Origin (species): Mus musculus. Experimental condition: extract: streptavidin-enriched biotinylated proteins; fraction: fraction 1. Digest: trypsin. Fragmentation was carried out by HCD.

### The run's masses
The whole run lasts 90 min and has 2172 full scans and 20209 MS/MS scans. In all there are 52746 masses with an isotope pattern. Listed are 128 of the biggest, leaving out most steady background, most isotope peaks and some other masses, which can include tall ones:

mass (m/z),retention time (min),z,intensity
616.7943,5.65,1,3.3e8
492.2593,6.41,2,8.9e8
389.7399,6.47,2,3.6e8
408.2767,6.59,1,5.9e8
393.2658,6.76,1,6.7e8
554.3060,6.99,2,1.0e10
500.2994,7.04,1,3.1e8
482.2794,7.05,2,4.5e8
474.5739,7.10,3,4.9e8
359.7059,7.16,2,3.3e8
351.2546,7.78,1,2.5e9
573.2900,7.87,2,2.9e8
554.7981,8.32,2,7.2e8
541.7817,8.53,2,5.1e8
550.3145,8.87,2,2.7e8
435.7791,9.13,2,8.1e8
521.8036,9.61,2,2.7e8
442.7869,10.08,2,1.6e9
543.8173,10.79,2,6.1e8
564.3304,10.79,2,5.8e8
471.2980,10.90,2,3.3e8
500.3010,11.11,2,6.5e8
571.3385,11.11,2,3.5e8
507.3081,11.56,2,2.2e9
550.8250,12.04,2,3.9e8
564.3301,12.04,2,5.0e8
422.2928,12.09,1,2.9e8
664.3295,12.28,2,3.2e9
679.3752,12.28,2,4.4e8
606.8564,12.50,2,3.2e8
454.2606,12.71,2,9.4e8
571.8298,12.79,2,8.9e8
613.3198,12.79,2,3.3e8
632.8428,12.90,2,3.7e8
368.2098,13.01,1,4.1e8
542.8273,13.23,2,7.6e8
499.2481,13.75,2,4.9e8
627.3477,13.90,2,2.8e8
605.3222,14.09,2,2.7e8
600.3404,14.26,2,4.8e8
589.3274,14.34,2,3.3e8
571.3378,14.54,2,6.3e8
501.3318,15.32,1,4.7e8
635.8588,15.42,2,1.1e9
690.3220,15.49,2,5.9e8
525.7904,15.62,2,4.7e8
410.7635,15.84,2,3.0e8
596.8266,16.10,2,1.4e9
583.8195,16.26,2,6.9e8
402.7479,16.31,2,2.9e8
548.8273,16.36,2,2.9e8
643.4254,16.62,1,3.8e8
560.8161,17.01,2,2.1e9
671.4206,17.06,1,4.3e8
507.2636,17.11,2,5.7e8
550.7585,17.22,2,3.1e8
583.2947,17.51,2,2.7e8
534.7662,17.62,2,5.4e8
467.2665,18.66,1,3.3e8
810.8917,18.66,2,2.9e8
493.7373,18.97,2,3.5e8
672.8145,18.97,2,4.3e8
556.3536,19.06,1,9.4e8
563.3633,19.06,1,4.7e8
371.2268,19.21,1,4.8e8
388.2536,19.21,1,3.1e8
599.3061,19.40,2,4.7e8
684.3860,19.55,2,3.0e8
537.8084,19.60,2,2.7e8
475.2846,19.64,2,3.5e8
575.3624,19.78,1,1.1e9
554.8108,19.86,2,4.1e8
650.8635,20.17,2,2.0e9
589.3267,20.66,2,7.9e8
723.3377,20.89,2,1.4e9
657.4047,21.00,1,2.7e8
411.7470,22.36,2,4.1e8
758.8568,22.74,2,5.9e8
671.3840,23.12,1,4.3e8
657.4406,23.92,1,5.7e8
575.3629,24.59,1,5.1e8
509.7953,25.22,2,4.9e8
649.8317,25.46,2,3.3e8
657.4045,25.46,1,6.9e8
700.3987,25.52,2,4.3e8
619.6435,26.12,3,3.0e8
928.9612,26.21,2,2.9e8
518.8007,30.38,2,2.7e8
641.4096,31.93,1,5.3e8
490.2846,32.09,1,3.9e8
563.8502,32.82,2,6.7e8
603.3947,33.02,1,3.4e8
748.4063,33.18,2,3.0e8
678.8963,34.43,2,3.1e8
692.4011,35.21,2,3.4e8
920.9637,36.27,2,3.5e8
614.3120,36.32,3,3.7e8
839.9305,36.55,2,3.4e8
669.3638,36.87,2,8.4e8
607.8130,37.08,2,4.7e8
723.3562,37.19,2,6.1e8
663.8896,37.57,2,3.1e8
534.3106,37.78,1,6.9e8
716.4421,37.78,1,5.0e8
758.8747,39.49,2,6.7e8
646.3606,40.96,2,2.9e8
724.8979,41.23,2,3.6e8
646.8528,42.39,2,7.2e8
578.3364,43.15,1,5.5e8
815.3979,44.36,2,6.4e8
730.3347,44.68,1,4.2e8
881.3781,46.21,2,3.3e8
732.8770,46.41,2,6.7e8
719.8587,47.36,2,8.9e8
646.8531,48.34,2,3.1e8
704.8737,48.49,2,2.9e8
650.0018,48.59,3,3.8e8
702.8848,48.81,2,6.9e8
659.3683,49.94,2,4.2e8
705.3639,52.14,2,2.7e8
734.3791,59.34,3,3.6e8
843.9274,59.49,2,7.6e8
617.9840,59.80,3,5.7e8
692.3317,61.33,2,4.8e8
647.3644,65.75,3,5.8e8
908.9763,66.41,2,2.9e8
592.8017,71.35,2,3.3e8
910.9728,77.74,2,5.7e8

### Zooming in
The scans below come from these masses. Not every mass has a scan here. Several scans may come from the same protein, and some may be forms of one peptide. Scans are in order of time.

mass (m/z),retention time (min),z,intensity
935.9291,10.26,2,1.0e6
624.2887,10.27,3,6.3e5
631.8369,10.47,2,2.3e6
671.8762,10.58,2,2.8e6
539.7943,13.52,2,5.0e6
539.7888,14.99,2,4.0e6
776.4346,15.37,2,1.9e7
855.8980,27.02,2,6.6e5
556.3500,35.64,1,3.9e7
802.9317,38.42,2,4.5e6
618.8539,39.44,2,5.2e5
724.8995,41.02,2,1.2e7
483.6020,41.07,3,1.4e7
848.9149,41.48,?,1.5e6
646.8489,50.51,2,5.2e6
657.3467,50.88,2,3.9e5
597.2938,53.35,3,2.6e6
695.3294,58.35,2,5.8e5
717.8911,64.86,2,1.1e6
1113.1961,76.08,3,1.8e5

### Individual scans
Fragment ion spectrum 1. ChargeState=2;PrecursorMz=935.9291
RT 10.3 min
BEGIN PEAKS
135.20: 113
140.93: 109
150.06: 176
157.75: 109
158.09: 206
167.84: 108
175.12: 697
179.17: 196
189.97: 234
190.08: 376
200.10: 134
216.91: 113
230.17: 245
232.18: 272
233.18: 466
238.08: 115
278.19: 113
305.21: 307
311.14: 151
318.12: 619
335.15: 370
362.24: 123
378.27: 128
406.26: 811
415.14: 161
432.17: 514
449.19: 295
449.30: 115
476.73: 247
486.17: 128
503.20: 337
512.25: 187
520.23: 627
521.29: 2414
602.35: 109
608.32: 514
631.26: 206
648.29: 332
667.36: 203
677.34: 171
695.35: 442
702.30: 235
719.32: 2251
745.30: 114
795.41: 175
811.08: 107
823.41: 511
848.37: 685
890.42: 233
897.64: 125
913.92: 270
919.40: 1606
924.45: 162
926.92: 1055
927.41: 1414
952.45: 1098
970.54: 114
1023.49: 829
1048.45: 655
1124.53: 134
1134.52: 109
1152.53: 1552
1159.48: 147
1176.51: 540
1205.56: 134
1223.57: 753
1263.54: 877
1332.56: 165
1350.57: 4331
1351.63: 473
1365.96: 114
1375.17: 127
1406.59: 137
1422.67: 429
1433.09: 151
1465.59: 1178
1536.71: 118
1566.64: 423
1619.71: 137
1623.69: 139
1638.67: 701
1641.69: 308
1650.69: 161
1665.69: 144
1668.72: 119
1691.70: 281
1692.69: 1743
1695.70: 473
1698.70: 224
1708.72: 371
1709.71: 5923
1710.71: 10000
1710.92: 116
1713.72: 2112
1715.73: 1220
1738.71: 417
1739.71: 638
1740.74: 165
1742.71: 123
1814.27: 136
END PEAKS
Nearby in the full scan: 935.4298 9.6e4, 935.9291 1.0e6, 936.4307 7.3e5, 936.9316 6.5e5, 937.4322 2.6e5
Peak annotations: 175.12 = y1; 335.15 = y2; 449.19 = y3; 520.23 = y4; 648.29 = y5; 719.32 = y6; 848.37 = y7; 919.40 = y8; 1048.45 = y9; 1176.51 = y10; 1263.54 = y11; 1350.57 = y12; 1465.59 = y13; 406.26 = b1; 521.29 = b2; 608.32 = b3; 695.35 = b4; 823.41 = b5; 952.45 = b6; 1023.49 = b7; 1152.53 = b8; 1223.57 = b9; 1351.63 = b10; 1422.67 = b11; 1536.71 = b12; 158.09 = y1-NH3; 318.12 = y2-NH3; 432.17 = y3-NH3; 503.20 = y4-NH3; 631.26 = y5-NH3; 702.30 = y6-NH3; 1159.48 = y10-NH3; 1332.56 = y12-H2O; 677.34 = b4-H2O; 1134.52 = b8-H2O; 1205.56 = b9-H2O; 378.27 = a1; 667.36 = a4; 795.41 = a5; 924.45 = a6; 926.92 = prec-H2O++; 927.41 = prec-NH3++; 200.10 = int AQ; 305.21 = tag ion
ID: (tmtpro)-TDSSQEAEAQANC(cam)R
Est. probability: 99%
Protein: Exportin-5 (Xpo5, Q924C1)

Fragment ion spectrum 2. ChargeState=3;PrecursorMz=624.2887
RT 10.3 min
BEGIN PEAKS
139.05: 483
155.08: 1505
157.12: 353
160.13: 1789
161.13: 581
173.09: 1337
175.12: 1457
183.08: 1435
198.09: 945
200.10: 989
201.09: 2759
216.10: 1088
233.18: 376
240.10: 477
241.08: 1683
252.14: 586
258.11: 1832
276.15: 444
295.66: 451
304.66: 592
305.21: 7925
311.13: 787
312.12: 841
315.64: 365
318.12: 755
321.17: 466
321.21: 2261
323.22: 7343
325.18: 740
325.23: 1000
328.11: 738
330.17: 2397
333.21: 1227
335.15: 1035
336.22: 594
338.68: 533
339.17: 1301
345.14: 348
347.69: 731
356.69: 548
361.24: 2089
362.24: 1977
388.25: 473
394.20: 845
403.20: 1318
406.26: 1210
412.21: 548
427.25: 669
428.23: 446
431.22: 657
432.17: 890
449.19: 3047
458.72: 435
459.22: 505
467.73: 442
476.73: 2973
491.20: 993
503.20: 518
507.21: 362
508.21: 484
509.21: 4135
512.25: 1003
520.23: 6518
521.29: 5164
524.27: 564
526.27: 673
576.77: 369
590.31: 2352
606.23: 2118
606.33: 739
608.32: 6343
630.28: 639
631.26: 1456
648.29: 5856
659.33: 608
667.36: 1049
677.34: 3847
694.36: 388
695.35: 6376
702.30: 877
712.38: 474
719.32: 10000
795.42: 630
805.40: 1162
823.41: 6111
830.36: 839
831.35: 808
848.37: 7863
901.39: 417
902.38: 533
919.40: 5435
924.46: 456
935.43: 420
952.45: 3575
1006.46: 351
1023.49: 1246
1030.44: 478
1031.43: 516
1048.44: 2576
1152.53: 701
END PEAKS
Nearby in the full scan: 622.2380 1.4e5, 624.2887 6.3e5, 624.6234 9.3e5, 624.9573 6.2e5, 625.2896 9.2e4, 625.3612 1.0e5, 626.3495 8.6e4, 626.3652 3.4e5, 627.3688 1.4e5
The same neutral mass as scan 1, in a different charge state and at about the same time. Recurring here: that scan's y2, y3, y4, y5, y6, y7, y8 and y9.
Peak annotations: 175.12 = y1; 335.15 = y2; 449.19 = y3; 520.23 = y4; 648.29 = y5; 719.32 = y6; 848.37 = y7; 919.40 = y8; 1048.44 = y9; 406.26 = b1; 521.29 = b2; 608.32 = b3; 695.35 = b4; 823.41 = b5; 952.45 = b6; 1023.49 = b7; 1152.53 = b8; 318.12 = y2-NH3; 432.17 = y3-NH3; 503.20 = y4-NH3; 631.26 = y5-NH3; 702.30 = y6-NH3; 830.36 = y7-H2O; 831.35 = y7-NH3; 901.39 = y8-H2O; 902.38 = y8-NH3; 1030.44 = y9-H2O; 590.31 = b3-H2O; 677.34 = b4-H2O; 805.40 = b5-H2O; 935.43 = b6-NH3; 1006.46 = b7-NH3; 667.36 = a4; 795.42 = a5; 924.46 = a6; 173.09 = int EA-CO; 183.08 = int EA-H2O; 198.09 = int SQ-H2O; 200.10 = int AQ; 201.09 = int EA; 216.10 = int SQ; 240.10 = int QE-H2O; 258.11 = int QE; 345.14 = int SQE; 305.21 = tag ion; 1031.43 = y9-H2O 13C
ID: (tmtpro)-TDSSQEAEAQANC(cam)R
Est. probability: 99%
Protein: Exportin-5 (Xpo5, Q924C1)

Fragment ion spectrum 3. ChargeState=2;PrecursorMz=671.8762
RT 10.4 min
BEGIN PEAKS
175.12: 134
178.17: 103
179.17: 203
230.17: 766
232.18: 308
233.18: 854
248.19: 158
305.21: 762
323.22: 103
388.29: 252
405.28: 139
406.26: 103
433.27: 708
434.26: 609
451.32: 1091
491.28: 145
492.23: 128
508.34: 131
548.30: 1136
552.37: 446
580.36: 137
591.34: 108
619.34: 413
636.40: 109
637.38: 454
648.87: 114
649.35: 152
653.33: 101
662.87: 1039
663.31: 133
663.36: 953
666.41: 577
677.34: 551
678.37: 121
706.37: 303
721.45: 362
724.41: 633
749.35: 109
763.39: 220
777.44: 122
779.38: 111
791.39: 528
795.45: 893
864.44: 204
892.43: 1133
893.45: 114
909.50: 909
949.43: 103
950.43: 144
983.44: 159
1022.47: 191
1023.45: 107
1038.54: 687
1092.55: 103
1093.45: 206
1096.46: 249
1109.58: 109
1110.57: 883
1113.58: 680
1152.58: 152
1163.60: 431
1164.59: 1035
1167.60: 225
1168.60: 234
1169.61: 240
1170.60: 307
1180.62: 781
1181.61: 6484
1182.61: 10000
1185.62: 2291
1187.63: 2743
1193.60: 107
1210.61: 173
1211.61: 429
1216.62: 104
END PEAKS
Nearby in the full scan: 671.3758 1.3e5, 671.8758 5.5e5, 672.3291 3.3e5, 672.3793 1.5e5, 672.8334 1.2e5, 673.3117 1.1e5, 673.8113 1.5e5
Peak annotations: 451.32 = y1; 580.36 = y2; 637.38 = y3; 724.41 = y4; 909.50 = y6; 434.26 = b1; 491.28 = b2; 619.34 = b3; 706.37 = b4; 763.39 = b5; 892.43 = b6; 406.26 = a1; 591.34 = a3; 678.37 = a4; 864.44 = a6; 662.87 = prec-H2O++; 663.36 = prec-NH3++; 305.21 = tag ion
ID: (tmtpro)-EGQSGEK(tmtpro)
Est. probability: 99%
Protein: Focadhesin (Focad, A2AKG8) (or a close relative)

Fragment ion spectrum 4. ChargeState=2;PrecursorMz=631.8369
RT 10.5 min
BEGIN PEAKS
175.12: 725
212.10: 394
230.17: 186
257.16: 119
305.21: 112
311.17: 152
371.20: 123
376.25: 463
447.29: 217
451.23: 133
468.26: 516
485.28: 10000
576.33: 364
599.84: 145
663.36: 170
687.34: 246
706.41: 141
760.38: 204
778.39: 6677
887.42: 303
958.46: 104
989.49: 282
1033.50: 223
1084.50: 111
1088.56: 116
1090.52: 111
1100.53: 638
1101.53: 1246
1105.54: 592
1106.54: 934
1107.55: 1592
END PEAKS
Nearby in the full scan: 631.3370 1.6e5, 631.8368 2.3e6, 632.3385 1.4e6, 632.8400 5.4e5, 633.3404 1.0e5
Peak annotations: 175.12 = y1; 485.28 = y4; 687.34 = y6; 887.42 = y8; 376.25 = b1; 447.29 = b2; 576.33 = b3; 663.36 = b4; 778.39 = b5; 989.49 = b7; 1088.56 = b8; 257.16 = y2-NH3; 371.20 = y3-NH3; 468.26 = y4-NH3; 760.38 = b5-H2O; 212.10 = int PN; 311.17 = int PNV; 305.21 = tag ion
ID: (tmtpro)-AAESDPNVR
Est. probability: 99%
Protein: Neurexin-2 (Nrxn2, E9Q7X7)

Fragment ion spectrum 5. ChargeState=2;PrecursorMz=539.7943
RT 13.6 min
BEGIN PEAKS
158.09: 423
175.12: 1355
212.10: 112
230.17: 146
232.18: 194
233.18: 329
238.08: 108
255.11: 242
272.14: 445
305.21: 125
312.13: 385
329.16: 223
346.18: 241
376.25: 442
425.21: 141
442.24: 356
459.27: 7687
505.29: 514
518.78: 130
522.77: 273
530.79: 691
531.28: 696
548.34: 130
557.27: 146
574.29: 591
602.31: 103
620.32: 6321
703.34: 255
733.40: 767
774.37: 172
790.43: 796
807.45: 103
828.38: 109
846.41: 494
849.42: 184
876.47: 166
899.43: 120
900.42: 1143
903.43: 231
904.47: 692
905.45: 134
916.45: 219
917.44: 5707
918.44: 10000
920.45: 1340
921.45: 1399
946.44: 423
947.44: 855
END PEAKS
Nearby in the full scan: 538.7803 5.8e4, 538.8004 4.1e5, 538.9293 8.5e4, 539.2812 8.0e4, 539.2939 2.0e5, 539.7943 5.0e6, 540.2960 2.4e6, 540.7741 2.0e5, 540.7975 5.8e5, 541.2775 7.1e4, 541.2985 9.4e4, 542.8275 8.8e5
Peak annotations: 175.12 = y1; 346.18 = y3; 459.27 = y4; 574.29 = y5; 703.34 = y6; 376.25 = b1; 505.29 = b2; 620.32 = b3; 733.40 = b4; 790.43 = b5; 904.47 = b6; 158.09 = y1-NH3; 272.14 = y2-NH3; 329.16 = y3-NH3; 442.24 = y4-NH3; 557.27 = y5-NH3; 602.31 = b3-H2O; 876.47 = a6; 530.79 = prec-H2O++; 531.28 = prec-NH3++; 305.21 = tag ion
ID: (tmtpro)-AEDLGNR
Est. probability: 99%
Protein: Focadhesin (Focad, A2AKG8)

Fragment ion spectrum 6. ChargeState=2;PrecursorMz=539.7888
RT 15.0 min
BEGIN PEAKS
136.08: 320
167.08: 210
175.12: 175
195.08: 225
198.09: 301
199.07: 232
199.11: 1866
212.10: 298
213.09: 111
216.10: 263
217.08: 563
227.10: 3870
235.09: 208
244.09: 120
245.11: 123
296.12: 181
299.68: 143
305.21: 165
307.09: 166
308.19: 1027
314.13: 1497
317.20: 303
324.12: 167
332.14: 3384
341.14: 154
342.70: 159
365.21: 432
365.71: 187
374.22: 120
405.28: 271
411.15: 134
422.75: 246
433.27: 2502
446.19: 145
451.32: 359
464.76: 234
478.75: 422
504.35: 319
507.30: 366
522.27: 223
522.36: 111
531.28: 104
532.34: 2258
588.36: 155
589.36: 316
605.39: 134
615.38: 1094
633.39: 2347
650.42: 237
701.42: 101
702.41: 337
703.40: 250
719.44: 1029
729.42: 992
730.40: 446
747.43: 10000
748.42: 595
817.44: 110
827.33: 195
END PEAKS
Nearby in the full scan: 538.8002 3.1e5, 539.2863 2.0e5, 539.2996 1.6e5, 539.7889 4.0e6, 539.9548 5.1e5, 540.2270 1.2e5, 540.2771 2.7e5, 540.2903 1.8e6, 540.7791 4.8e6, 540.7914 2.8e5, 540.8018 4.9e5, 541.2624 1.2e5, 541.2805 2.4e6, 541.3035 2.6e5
Peak annotations: 235.09 = y2; 332.14 = y3; 446.19 = y4; 433.27 = b1; 532.34 = b2; 633.39 = b3; 747.43 = b4; 217.08 = y2-H2O; 314.13 = y3-H2O; 615.38 = b3-H2O; 729.42 = b4-H2O; 730.40 = b4-NH3; 405.28 = a1; 504.35 = a2; 605.39 = a3; 719.44 = a4; 531.28 = prec-NH3++; 198.09 = int TN-H2O; 199.11 = int PE-CO; 212.10 = int NP; 216.10 = int TN; 227.10 = int PE; 341.14 = int NPE; 305.21 = tag ion
ID: (tmtpro)-QVTNPES
Est. probability: 98%
Protein: Tyrosine--tRNA ligase, mitochondrial (Yars2, Q8BYL4)

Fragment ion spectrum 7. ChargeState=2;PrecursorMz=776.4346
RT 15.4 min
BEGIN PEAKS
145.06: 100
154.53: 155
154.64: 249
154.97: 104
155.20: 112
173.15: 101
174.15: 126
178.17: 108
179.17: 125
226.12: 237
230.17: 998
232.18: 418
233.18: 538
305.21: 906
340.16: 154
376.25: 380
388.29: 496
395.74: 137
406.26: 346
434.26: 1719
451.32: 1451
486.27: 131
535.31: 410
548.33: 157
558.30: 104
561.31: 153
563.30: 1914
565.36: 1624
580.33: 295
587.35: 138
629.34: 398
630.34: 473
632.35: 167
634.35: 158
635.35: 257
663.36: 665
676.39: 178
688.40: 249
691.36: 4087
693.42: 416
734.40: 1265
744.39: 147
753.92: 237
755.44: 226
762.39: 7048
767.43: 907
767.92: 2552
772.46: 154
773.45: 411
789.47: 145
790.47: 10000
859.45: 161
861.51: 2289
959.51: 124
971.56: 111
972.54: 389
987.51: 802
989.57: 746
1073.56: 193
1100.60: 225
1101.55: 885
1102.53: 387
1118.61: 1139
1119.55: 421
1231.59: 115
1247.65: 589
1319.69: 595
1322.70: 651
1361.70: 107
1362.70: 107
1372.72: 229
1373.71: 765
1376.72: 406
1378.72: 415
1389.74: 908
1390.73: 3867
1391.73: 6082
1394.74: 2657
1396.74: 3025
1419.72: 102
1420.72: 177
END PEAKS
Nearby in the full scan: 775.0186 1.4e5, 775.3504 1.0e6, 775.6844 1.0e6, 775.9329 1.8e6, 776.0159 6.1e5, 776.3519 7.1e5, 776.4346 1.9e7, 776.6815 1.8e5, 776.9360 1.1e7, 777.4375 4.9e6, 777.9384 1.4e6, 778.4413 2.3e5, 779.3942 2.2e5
Peak annotations: 451.32 = y1; 565.36 = y2; 693.42 = y3; 790.47 = y4; 395.74 = y4++; 861.51 = y5; 989.57 = y6; 1118.61 = y7; 434.26 = b1; 563.30 = b2; 691.36 = b3; 762.39 = b4; 859.45 = b5; 987.51 = b6; 1101.55 = b7; 548.33 = y2-NH3; 676.39 = y3-NH3; 772.46 = y4-H2O; 773.45 = y4-NH3; 972.54 = y6-NH3; 1100.60 = y7-H2O; 744.39 = b4-H2O; 406.26 = a1; 535.31 = a2; 663.36 = a3; 734.40 = a4; 959.51 = a6; 1073.56 = a7; 767.43 = prec-H2O++; 767.92 = prec-NH3++; 226.12 = int PQ; 340.16 = int PQN; 305.21 = tag ion
ID: (tmtpro)-EEQAPQNK(tmtpro)
Est. probability: 99%
Protein: L-lactate dehydrogenase A chain (Ldha, P06151)

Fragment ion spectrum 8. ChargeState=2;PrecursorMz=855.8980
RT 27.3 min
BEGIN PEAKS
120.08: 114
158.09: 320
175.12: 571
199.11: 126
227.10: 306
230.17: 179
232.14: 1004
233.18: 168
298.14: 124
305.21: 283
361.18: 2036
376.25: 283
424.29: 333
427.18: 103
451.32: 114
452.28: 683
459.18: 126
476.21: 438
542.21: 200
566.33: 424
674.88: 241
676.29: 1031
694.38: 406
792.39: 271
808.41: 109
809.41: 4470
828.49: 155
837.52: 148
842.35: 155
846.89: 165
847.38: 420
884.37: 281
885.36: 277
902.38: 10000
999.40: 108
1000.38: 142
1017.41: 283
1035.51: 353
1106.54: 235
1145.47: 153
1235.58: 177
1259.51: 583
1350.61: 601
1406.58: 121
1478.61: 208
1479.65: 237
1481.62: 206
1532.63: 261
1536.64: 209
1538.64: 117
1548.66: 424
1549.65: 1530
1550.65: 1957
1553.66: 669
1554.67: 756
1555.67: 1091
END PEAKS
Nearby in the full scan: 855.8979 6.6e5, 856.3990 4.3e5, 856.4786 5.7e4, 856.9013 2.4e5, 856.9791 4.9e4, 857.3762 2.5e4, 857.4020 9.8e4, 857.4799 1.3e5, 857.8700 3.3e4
Peak annotations: 175.12 = y1; 232.14 = y2; 361.18 = y3; 476.21 = y4; 676.29 = y6; 902.38 = y8; 1017.41 = y9; 1145.47 = y10; 1259.51 = y11; 452.28 = b1; 566.33 = b2; 694.38 = b3; 809.41 = b4; 1035.51 = b6; 1106.54 = b7; 1235.58 = b8; 1350.61 = b9; 1479.65 = b10; 158.09 = y1-NH3; 459.18 = y4-NH3; 884.37 = y8-H2O; 885.36 = y8-NH3; 999.40 = y9-H2O; 1000.38 = y9-NH3; 792.39 = b4-NH3; 424.29 = a1; 846.89 = prec-H2O++; 847.38 = prec-NH3++; 199.11 = int PE-CO; 227.10 = int PE; 298.14 = int PEA; 427.18 = int PEAE; 542.21 = int PEAED; 120.08 = imm F; 305.21 = tag ion
ID: (tmtpro)-FNQDPEAEDEGR
Est. probability: 99%
Protein: Arginyl-tRNA--protein transferase 1 (Ate1, Q9Z2A5)

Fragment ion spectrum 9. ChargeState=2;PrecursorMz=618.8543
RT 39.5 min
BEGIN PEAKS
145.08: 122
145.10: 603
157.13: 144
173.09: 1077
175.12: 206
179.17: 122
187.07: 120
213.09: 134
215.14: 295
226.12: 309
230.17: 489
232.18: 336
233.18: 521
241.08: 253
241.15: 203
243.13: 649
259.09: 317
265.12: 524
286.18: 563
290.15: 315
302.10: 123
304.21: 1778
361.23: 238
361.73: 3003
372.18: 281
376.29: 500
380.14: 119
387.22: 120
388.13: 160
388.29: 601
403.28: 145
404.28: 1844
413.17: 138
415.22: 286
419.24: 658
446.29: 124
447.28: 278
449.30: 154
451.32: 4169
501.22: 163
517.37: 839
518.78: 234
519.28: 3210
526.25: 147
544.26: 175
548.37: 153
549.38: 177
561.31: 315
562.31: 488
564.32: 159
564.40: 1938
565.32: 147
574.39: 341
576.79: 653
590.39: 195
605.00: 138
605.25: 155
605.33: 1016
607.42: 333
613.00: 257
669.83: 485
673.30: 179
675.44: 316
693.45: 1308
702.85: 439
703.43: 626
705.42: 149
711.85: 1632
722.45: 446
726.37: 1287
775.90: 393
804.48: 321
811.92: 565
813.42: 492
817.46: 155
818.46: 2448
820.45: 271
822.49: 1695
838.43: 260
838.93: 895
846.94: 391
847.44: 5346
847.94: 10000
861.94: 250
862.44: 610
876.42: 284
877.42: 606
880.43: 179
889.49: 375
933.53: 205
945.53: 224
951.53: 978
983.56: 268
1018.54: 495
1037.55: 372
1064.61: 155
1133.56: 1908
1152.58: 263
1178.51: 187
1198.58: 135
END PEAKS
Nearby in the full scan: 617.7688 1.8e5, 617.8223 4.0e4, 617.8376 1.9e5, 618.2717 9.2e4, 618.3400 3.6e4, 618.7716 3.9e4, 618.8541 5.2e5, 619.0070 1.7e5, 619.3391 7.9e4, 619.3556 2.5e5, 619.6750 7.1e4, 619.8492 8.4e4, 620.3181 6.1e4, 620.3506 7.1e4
Peak annotations: 451.32 = y1; 564.40 = y2; 693.45 = y3; 822.49 = y4; 951.53 = y5; 1064.61 = y6; 173.09 = b2; 286.18 = b3; 415.22 = b4; 544.26 = b5; 673.30 = b6; 675.44 = y3-H2O; 804.48 = y4-H2O; 933.53 = y5-H2O; 526.25 = b5-H2O; 145.10 = a2; 387.22 = a4
ID: TALEEEIK(tmtpro)
Est. probability: 99%
Protein: Ras GTPase-activating-like protein IQGAP2 (Iqgap2, Q3UQ44)

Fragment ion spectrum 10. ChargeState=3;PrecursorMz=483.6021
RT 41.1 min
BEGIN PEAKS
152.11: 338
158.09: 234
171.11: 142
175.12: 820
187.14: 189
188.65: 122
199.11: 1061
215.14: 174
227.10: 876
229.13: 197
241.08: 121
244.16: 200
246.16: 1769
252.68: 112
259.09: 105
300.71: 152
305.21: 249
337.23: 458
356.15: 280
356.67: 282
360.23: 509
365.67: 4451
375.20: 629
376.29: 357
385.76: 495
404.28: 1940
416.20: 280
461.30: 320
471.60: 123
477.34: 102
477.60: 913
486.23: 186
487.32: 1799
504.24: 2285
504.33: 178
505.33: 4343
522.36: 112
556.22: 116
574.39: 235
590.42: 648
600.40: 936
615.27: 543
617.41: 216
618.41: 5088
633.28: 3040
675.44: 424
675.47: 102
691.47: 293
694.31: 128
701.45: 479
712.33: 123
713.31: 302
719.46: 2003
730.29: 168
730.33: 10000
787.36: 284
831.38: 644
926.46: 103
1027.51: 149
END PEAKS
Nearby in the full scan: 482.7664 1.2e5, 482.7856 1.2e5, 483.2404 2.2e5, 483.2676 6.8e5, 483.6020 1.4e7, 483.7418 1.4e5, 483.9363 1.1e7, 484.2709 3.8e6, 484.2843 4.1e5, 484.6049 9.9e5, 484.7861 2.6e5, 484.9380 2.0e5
Peak annotations: 175.12 = y1; 246.16 = y2; 375.20 = y3; 504.24 = y4; 633.28 = y5; 730.33 = y6; 365.67 = y6++; 831.38 = y7; 416.20 = y7++; 404.28 = b1; 505.33 = b2; 618.41 = b3; 719.46 = b4; 158.09 = y1-NH3; 229.13 = y2-NH3; 486.23 = y4-H2O; 615.27 = y5-H2O; 712.33 = y6-H2O; 713.31 = y6-NH3; 356.67 = y6-H2O++; 926.46 = y8-H2O; 1027.51 = y9-H2O; 487.32 = b2-H2O; 600.40 = b3-H2O; 701.45 = b4-H2O; 376.29 = a1; 477.34 = a2; 590.42 = a3; 691.47 = a4; 477.60 = prec-H2O+++; 171.11 = int TP-CO; 187.14 = int TL-CO; 199.11 = int TP; 215.14 = int TL; 227.10 = int PE; 241.08 = int EE-H2O; 259.09 = int EE; 356.15 = int PEE; 556.22 = int PEEEA; 305.21 = tag ion
ID: (tmtpro)-VTLTPEEEAR
Est. probability: 99%
Protein: L-lactate dehydrogenase A chain (Ldha, P06151)

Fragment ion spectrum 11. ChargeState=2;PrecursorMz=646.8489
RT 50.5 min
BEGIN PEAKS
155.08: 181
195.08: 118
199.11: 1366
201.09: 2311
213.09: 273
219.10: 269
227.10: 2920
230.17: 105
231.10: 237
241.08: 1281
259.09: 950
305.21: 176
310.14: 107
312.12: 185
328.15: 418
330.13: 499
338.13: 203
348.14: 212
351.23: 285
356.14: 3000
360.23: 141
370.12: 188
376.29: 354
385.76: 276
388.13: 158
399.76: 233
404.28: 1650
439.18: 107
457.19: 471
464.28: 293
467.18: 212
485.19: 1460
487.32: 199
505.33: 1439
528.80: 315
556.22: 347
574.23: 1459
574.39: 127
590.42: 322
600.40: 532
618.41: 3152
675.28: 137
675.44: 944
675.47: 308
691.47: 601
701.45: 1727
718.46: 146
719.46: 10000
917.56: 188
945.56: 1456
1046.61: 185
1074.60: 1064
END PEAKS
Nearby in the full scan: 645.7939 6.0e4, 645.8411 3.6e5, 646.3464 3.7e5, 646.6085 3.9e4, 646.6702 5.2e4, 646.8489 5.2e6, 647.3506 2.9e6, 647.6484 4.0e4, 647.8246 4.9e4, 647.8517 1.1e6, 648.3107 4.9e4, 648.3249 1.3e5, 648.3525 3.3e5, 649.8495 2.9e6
Relative to scan 10, this peptide measures about 156.10 Da lighter. Recurring here: that scan's b1, b2, b3 and b4. Moved by the same mass: scan 10's y3 to 219.10 (y2 here), y4 to 348.14 (y3 here), y6 to 574.23 (y5 here), y7 to 675.28 (y6 here).
Peak annotations: 219.10 = y2; 348.14 = y3; 574.23 = y5; 675.28 = y6; 404.28 = b1; 505.33 = b2; 618.41 = b3; 719.46 = b4; 945.56 = b6; 1074.60 = b7; 201.09 = y2-H2O; 330.13 = y3-H2O; 556.22 = y5-H2O; 487.32 = b2-H2O; 600.40 = b3-H2O; 701.45 = b4-H2O; 376.29 = a1; 590.42 = a3; 691.47 = a4; 917.56 = a6; 1046.61 = a7; 199.11 = int TP; 227.10 = int PE; 231.10 = int EE-CO; 241.08 = int EE-H2O; 259.09 = int EE; 310.14 = int TPE-H2O; 328.15 = int TPE; 338.13 = int PEE-H2O; 356.14 = int PEE; 370.12 = int EEE-H2O; 388.13 = int EEE; 457.19 = int TPEE; 485.19 = int PEEE; 305.21 = tag ion
ID: (tmtpro)-VTLTPEEEA
Est. probability: 99%
Protein: L-lactate dehydrogenase A chain (Ldha, P06151)

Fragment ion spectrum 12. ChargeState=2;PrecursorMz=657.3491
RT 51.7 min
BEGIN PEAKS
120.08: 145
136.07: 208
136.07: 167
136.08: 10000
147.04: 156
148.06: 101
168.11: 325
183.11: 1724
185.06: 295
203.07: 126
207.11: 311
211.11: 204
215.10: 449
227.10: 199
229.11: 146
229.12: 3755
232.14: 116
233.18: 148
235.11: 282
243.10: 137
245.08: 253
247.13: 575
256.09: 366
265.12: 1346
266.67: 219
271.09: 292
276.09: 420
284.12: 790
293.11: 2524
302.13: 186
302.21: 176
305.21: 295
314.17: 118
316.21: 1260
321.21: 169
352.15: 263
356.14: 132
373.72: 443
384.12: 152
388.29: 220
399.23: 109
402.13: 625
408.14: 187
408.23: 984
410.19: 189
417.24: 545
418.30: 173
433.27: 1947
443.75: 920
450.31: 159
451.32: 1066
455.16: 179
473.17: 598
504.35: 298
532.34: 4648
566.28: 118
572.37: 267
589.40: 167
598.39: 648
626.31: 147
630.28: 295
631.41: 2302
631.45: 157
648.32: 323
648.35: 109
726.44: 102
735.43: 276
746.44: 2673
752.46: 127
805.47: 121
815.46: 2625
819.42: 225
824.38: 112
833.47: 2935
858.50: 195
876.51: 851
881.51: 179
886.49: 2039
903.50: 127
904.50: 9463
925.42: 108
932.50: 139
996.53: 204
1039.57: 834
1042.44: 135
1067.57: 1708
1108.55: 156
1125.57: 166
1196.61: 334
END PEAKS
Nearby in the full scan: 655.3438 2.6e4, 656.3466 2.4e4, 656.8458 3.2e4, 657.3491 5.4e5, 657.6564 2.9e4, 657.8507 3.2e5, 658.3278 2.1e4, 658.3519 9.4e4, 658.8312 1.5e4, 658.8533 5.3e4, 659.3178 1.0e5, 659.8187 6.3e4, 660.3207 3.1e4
Peak annotations: 247.13 = y2; 410.19 = y3; 433.27 = b1; 532.34 = b2; 631.41 = b3; 746.44 = b4; 833.47 = b5; 904.50 = b6; 1067.57 = b7; 1196.61 = b8; 229.12 = y2-H2O; 815.46 = b5-H2O; 886.49 = b6-H2O; 504.35 = a2; 805.47 = a5; 876.51 = a6; 1039.57 = a7; 185.06 = int DS-H2O; 203.07 = int DS; 207.11 = int AY-CO; 215.10 = int VD; 235.11 = int AY; 265.12 = int YE-CO; 284.12 = int VDS-H2O; 293.11 = int YE; 302.13 = int VDS; 314.17 = int VVD; 136.08 = imm Y; 305.21 = tag ion
ID: (tmtpro)-QVVDSAYEV
Est. probability: 99%
Protein: L-lactate dehydrogenase A chain (Ldha, P06151)

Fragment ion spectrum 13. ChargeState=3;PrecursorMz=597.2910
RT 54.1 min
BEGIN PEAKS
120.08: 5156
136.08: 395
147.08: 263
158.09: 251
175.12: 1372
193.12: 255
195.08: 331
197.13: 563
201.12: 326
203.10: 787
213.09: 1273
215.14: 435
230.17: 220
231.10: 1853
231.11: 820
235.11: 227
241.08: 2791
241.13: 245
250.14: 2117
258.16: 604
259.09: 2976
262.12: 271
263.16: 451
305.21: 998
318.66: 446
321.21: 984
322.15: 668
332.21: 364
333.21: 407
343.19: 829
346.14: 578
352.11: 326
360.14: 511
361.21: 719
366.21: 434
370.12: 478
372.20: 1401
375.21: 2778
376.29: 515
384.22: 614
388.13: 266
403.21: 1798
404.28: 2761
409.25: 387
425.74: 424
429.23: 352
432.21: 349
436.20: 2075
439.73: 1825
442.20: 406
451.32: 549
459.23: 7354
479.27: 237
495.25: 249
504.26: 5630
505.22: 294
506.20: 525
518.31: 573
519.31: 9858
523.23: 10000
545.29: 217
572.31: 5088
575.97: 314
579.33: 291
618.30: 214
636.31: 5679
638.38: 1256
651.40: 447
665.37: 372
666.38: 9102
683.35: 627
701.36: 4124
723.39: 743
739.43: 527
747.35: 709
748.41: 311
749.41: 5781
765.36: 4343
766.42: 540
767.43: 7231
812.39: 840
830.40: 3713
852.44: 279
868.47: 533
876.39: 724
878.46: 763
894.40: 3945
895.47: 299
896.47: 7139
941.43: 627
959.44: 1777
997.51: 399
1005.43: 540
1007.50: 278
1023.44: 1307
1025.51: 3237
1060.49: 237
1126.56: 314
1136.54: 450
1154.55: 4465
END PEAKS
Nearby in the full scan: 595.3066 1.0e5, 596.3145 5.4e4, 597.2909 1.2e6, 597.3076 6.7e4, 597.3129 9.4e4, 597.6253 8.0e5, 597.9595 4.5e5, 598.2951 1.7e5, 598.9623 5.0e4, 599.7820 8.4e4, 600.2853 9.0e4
Peak annotations: 175.12 = y1; 322.15 = y2; 436.20 = y3; 523.23 = y4; 262.12 = y4++; 636.31 = y5; 318.66 = y5++; 765.36 = y6; 894.40 = y7; 1023.44 = y8; 404.28 = b1; 519.31 = b2; 666.38 = b3; 767.43 = b4; 896.47 = b5; 1025.51 = b6; 1154.55 = b7; 158.09 = y1-NH3; 258.16 = y2-CH4SO; 372.20 = y3-CH4SO; 459.23 = y4-CH4SO; 505.22 = y4-H2O; 506.20 = y4-NH3; 572.31 = y5-CH4SO; 618.30 = y5-H2O; 701.36 = y6-CH4SO; 747.35 = y6-H2O; 830.40 = y7-CH4SO; 876.39 = y7-H2O; 959.44 = y8-CH4SO; 1005.43 = y8-H2O; 1060.49 = y9-CH4SO; 749.41 = b4-H2O; 878.46 = b5-H2O; 1007.50 = b6-H2O; 1136.54 = b7-H2O; 376.29 = a1; 638.38 = a3; 739.43 = a4; 868.47 = a5; 997.51 = a6; 1126.56 = a7; 201.12 = int IS; 203.10 = int TE-CO; 213.09 = int TE-H2O; 231.10 = int TE; 241.08 = int EE-H2O; 259.09 = int EE; 360.14 = int TEE; 370.12 = int EEE-H2O; 388.13 = int EEE; 120.08 = imm F; 305.21 = tag ion
ID: (tmtpro)-VDFTEEEISNM(ox)R
Est. probability: 99%
Protein: Ras GTPase-activating-like protein IQGAP2 (Iqgap2, Q3UQ44)

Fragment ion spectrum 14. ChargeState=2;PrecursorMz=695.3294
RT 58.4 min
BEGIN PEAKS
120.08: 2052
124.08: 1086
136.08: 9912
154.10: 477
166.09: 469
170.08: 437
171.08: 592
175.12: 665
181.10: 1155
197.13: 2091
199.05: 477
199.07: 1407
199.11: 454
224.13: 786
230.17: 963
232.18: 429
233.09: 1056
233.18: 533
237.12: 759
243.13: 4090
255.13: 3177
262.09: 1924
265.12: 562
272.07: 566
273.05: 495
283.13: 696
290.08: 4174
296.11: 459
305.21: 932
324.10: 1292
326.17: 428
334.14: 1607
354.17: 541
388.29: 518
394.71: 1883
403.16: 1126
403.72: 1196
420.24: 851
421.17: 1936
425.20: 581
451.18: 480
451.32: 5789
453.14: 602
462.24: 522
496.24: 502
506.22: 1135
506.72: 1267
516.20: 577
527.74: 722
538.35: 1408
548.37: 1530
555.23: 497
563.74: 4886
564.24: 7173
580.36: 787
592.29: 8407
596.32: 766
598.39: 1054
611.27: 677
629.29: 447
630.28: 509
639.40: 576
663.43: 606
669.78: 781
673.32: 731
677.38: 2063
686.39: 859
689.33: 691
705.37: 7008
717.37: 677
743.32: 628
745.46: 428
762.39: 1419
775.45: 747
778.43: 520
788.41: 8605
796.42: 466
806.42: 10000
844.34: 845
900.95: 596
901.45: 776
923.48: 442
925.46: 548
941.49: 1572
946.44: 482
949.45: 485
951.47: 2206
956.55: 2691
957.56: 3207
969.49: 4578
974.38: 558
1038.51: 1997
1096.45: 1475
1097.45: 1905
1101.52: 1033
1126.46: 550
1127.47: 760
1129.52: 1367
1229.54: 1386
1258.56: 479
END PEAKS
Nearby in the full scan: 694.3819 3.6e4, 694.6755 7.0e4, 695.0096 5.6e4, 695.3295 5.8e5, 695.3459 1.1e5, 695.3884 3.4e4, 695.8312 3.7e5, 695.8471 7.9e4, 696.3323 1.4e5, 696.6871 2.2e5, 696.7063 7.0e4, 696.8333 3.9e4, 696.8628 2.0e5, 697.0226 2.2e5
Peak annotations: 421.17 = y3; 420.24 = b1; 592.29 = b3; 705.37 = b4; 806.42 = b5; 969.49 = b6; 1129.52 = b7; 1258.56 = b8; 243.13 = y2-H2O; 403.16 = y3-H2O; 788.41 = b5-H2O; 951.47 = b6-H2O; 677.38 = a4; 778.43 = a5; 941.49 = a6; 1101.52 = a7; 453.14 = int YC(cam)E; 136.08 = imm Y; 305.21 = tag ion
ID: (tmtpro)-DGDITYC(cam)EL
Est. probability: 99%
Protein: Neurexin-2 (Nrxn2, E9Q7X7)

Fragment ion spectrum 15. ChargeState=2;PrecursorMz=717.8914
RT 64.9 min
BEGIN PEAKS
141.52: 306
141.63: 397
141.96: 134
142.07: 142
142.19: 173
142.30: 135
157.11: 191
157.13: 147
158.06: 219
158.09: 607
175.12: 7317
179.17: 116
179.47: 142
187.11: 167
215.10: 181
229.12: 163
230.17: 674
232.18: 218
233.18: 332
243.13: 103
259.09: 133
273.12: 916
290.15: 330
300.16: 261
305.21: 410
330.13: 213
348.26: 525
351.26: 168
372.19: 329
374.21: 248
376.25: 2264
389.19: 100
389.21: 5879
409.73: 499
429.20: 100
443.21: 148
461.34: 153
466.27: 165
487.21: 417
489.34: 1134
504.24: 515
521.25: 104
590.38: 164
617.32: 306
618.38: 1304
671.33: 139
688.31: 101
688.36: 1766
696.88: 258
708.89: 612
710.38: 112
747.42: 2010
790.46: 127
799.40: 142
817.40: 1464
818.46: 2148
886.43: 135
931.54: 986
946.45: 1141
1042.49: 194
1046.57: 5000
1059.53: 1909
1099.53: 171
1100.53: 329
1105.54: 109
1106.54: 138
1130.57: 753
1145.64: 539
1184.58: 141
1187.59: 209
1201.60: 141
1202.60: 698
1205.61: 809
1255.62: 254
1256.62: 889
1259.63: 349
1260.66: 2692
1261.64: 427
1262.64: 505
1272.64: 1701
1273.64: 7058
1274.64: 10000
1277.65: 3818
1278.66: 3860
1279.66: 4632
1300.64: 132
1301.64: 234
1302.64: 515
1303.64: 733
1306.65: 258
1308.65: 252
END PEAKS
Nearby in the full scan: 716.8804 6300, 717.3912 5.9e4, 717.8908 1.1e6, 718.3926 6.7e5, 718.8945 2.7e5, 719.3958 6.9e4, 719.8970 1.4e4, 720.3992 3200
Peak annotations: 175.12 = y1; 290.15 = y2; 389.21 = y3; 504.24 = y4; 617.32 = y5; 688.36 = y6; 817.40 = y7; 946.45 = y8; 1059.53 = y9; 376.25 = b1; 489.34 = b2; 618.38 = b3; 747.42 = b4; 818.46 = b5; 931.54 = b6; 1046.57 = b7; 1145.64 = b8; 1260.66 = b9; 157.11 = y1-H2O; 158.09 = y1-NH3; 273.12 = y2-NH3; 372.19 = y3-NH3; 487.21 = y4-NH3; 671.33 = y6-NH3; 799.40 = y7-H2O; 348.26 = a1; 461.34 = a2; 590.38 = a3; 790.46 = a5; 708.89 = prec-H2O++; 187.11 = int DV-CO; 215.10 = int DV; 229.12 = int LD; 243.13 = int IE; 259.09 = int EE; 300.16 = int ALD; 330.13 = int EEA; 429.20 = int EALD; 443.21 = int IEEA; 305.21 = tag ion
ID: (tmtpro)-AIEEALDVDR
Est. probability: 99%
Protein: Arf-GAP with SH3 domain, ANK repeat and PH domain-containing protein 2 (Asap2, Q7SIG6)

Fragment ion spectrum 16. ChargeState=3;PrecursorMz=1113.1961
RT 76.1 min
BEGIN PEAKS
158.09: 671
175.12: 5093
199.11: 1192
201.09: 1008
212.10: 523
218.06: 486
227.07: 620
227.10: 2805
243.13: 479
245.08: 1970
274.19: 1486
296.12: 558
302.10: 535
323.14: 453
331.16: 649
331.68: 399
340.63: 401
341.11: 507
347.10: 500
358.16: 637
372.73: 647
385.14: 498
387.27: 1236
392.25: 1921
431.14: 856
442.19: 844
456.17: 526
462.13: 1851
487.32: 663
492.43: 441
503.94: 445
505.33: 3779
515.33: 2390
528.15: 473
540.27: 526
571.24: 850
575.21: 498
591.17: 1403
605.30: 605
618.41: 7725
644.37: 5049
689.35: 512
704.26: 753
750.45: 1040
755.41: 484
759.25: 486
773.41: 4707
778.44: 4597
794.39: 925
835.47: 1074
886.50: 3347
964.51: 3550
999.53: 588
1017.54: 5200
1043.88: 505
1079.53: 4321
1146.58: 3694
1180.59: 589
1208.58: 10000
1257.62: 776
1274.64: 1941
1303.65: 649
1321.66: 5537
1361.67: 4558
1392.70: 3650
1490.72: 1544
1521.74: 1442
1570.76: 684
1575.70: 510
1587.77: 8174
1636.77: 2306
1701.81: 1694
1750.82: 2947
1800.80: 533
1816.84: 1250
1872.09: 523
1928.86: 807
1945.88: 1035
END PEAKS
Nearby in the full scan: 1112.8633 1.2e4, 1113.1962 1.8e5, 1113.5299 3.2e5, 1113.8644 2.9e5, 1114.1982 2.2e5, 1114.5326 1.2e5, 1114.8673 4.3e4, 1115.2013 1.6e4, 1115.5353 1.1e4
Peak annotations: 175.12 = y1; 274.19 = y2; 387.27 = y3; 515.33 = y4; 644.37 = y5; 773.41 = y6; 886.50 = y7; 1017.54 = y8; 1146.58 = y9; 1274.64 = y10; 1361.67 = y11; 1490.72 = y12; 1587.77 = y13; 794.39 = y13++; 1701.81 = y14; 1816.84 = y15; 1945.88 = y16; 392.25 = b1; 505.33 = b2; 618.41 = b3; 778.44 = b4; 835.47 = b5; 964.51 = b6; 1079.53 = b7; 1208.58 = b8; 1321.66 = b9; 1392.70 = b10; 1521.74 = b11; 1636.77 = b12; 1750.82 = b13; 158.09 = y1-NH3; 755.41 = y6-H2O; 999.53 = y8-H2O; 1257.62 = y10-NH3; 1928.86 = y16-NH3; 487.32 = b2-H2O; 1303.65 = b9-H2O; 750.45 = a4; 1180.59 = a8; 199.11 = int PE-CO; 201.09 = int AE; 212.10 = int NP; 218.06 = int C(cam)G; 227.07 = int ED-H2O; 227.10 = int PE; 243.13 = int EI; 245.08 = int ED; 302.10 = int GED; 347.10 = int C(cam)GE; 358.16 = int DEI; 431.14 = int GEDE; 442.19 = int PESQ; 456.17 = int EDNP; 462.13 = int C(cam)GED; 571.24 = int PESQE
ID: (tmtpro)-SILC(cam)GEDEIAEDNPESQEMLEEQLVR
Est. probability: 99%
Protein: Exportin-5 (Xpo5, Q924C1)

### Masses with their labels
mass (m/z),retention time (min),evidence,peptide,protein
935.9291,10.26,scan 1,(tmtpro)-TDSSQEAEAQANC(cam)R,Xpo5
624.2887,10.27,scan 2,(tmtpro)-TDSSQEAEAQANC(cam)R,Xpo5
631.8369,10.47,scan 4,(tmtpro)-AAESDPNVR,Nrxn2
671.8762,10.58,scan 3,(tmtpro)-EGQSGEK(tmtpro),Focad (or a close relative)
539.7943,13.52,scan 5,(tmtpro)-AEDLGNR,Focad
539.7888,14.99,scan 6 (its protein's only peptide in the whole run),(tmtpro)-QVTNPES,Yars2 (rests on one peptide)
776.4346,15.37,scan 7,(tmtpro)-EEQAPQNK(tmtpro),Ldha
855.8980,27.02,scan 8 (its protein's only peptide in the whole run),(tmtpro)-FNQDPEAEDEGR,Ate1 (rests on one peptide)
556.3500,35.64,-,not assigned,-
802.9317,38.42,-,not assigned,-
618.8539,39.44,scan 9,TALEEEIK(tmtpro),Iqgap2
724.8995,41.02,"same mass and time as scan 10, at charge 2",(tmtpro)-VTLTPEEEAR,Ldha
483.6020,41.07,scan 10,(tmtpro)-VTLTPEEEAR,Ldha
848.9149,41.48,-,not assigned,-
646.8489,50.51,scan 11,(tmtpro)-VTLTPEEEA,Ldha
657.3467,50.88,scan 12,(tmtpro)-QVVDSAYEV,Ldha
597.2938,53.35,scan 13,(tmtpro)-VDFTEEEISNM(ox)R,Iqgap2
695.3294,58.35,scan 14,(tmtpro)-DGDITYC(cam)EL,Nrxn2
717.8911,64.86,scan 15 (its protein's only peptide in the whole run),(tmtpro)-AIEEALDVDR,Asap2 (rests on one peptide)
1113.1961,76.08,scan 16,(tmtpro)-SILC(cam)GEDEIAEDNPESQEMLEEQLVR,Xpo5

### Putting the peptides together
- Scans 1, 2 and 16: 2 peptides of Exportin-5 (Xpo5, Q924C1). These scans cover residues 209-222 and 938-963 of its 1204 residues.
- Scans 3 and 5: 2 peptides of Focadhesin (Focad, A2AKG8). These scans cover residues 116-122 and 1245-1251 of its 1798 residues. 1 of the peptides could also come from a close relative.
- Scans 4 and 14: 2 peptides of Neurexin-2 (Nrxn2, E9Q7X7). These scans cover residues 898-906 and 1324-1332 of its 1710 residues.
- Scans 7, 10, 11 and 12: 4 peptides of L-lactate dehydrogenase A chain (Ldha, P06151). These scans cover residues 15-22, 233-241 and 306-315 of its 332 residues.
- Scans 9 and 13: 2 peptides of Ras GTPase-activating-like protein IQGAP2 (Iqgap2, Q3UQ44). These scans cover residues 172-183 and 941-948 of its 1575 residues.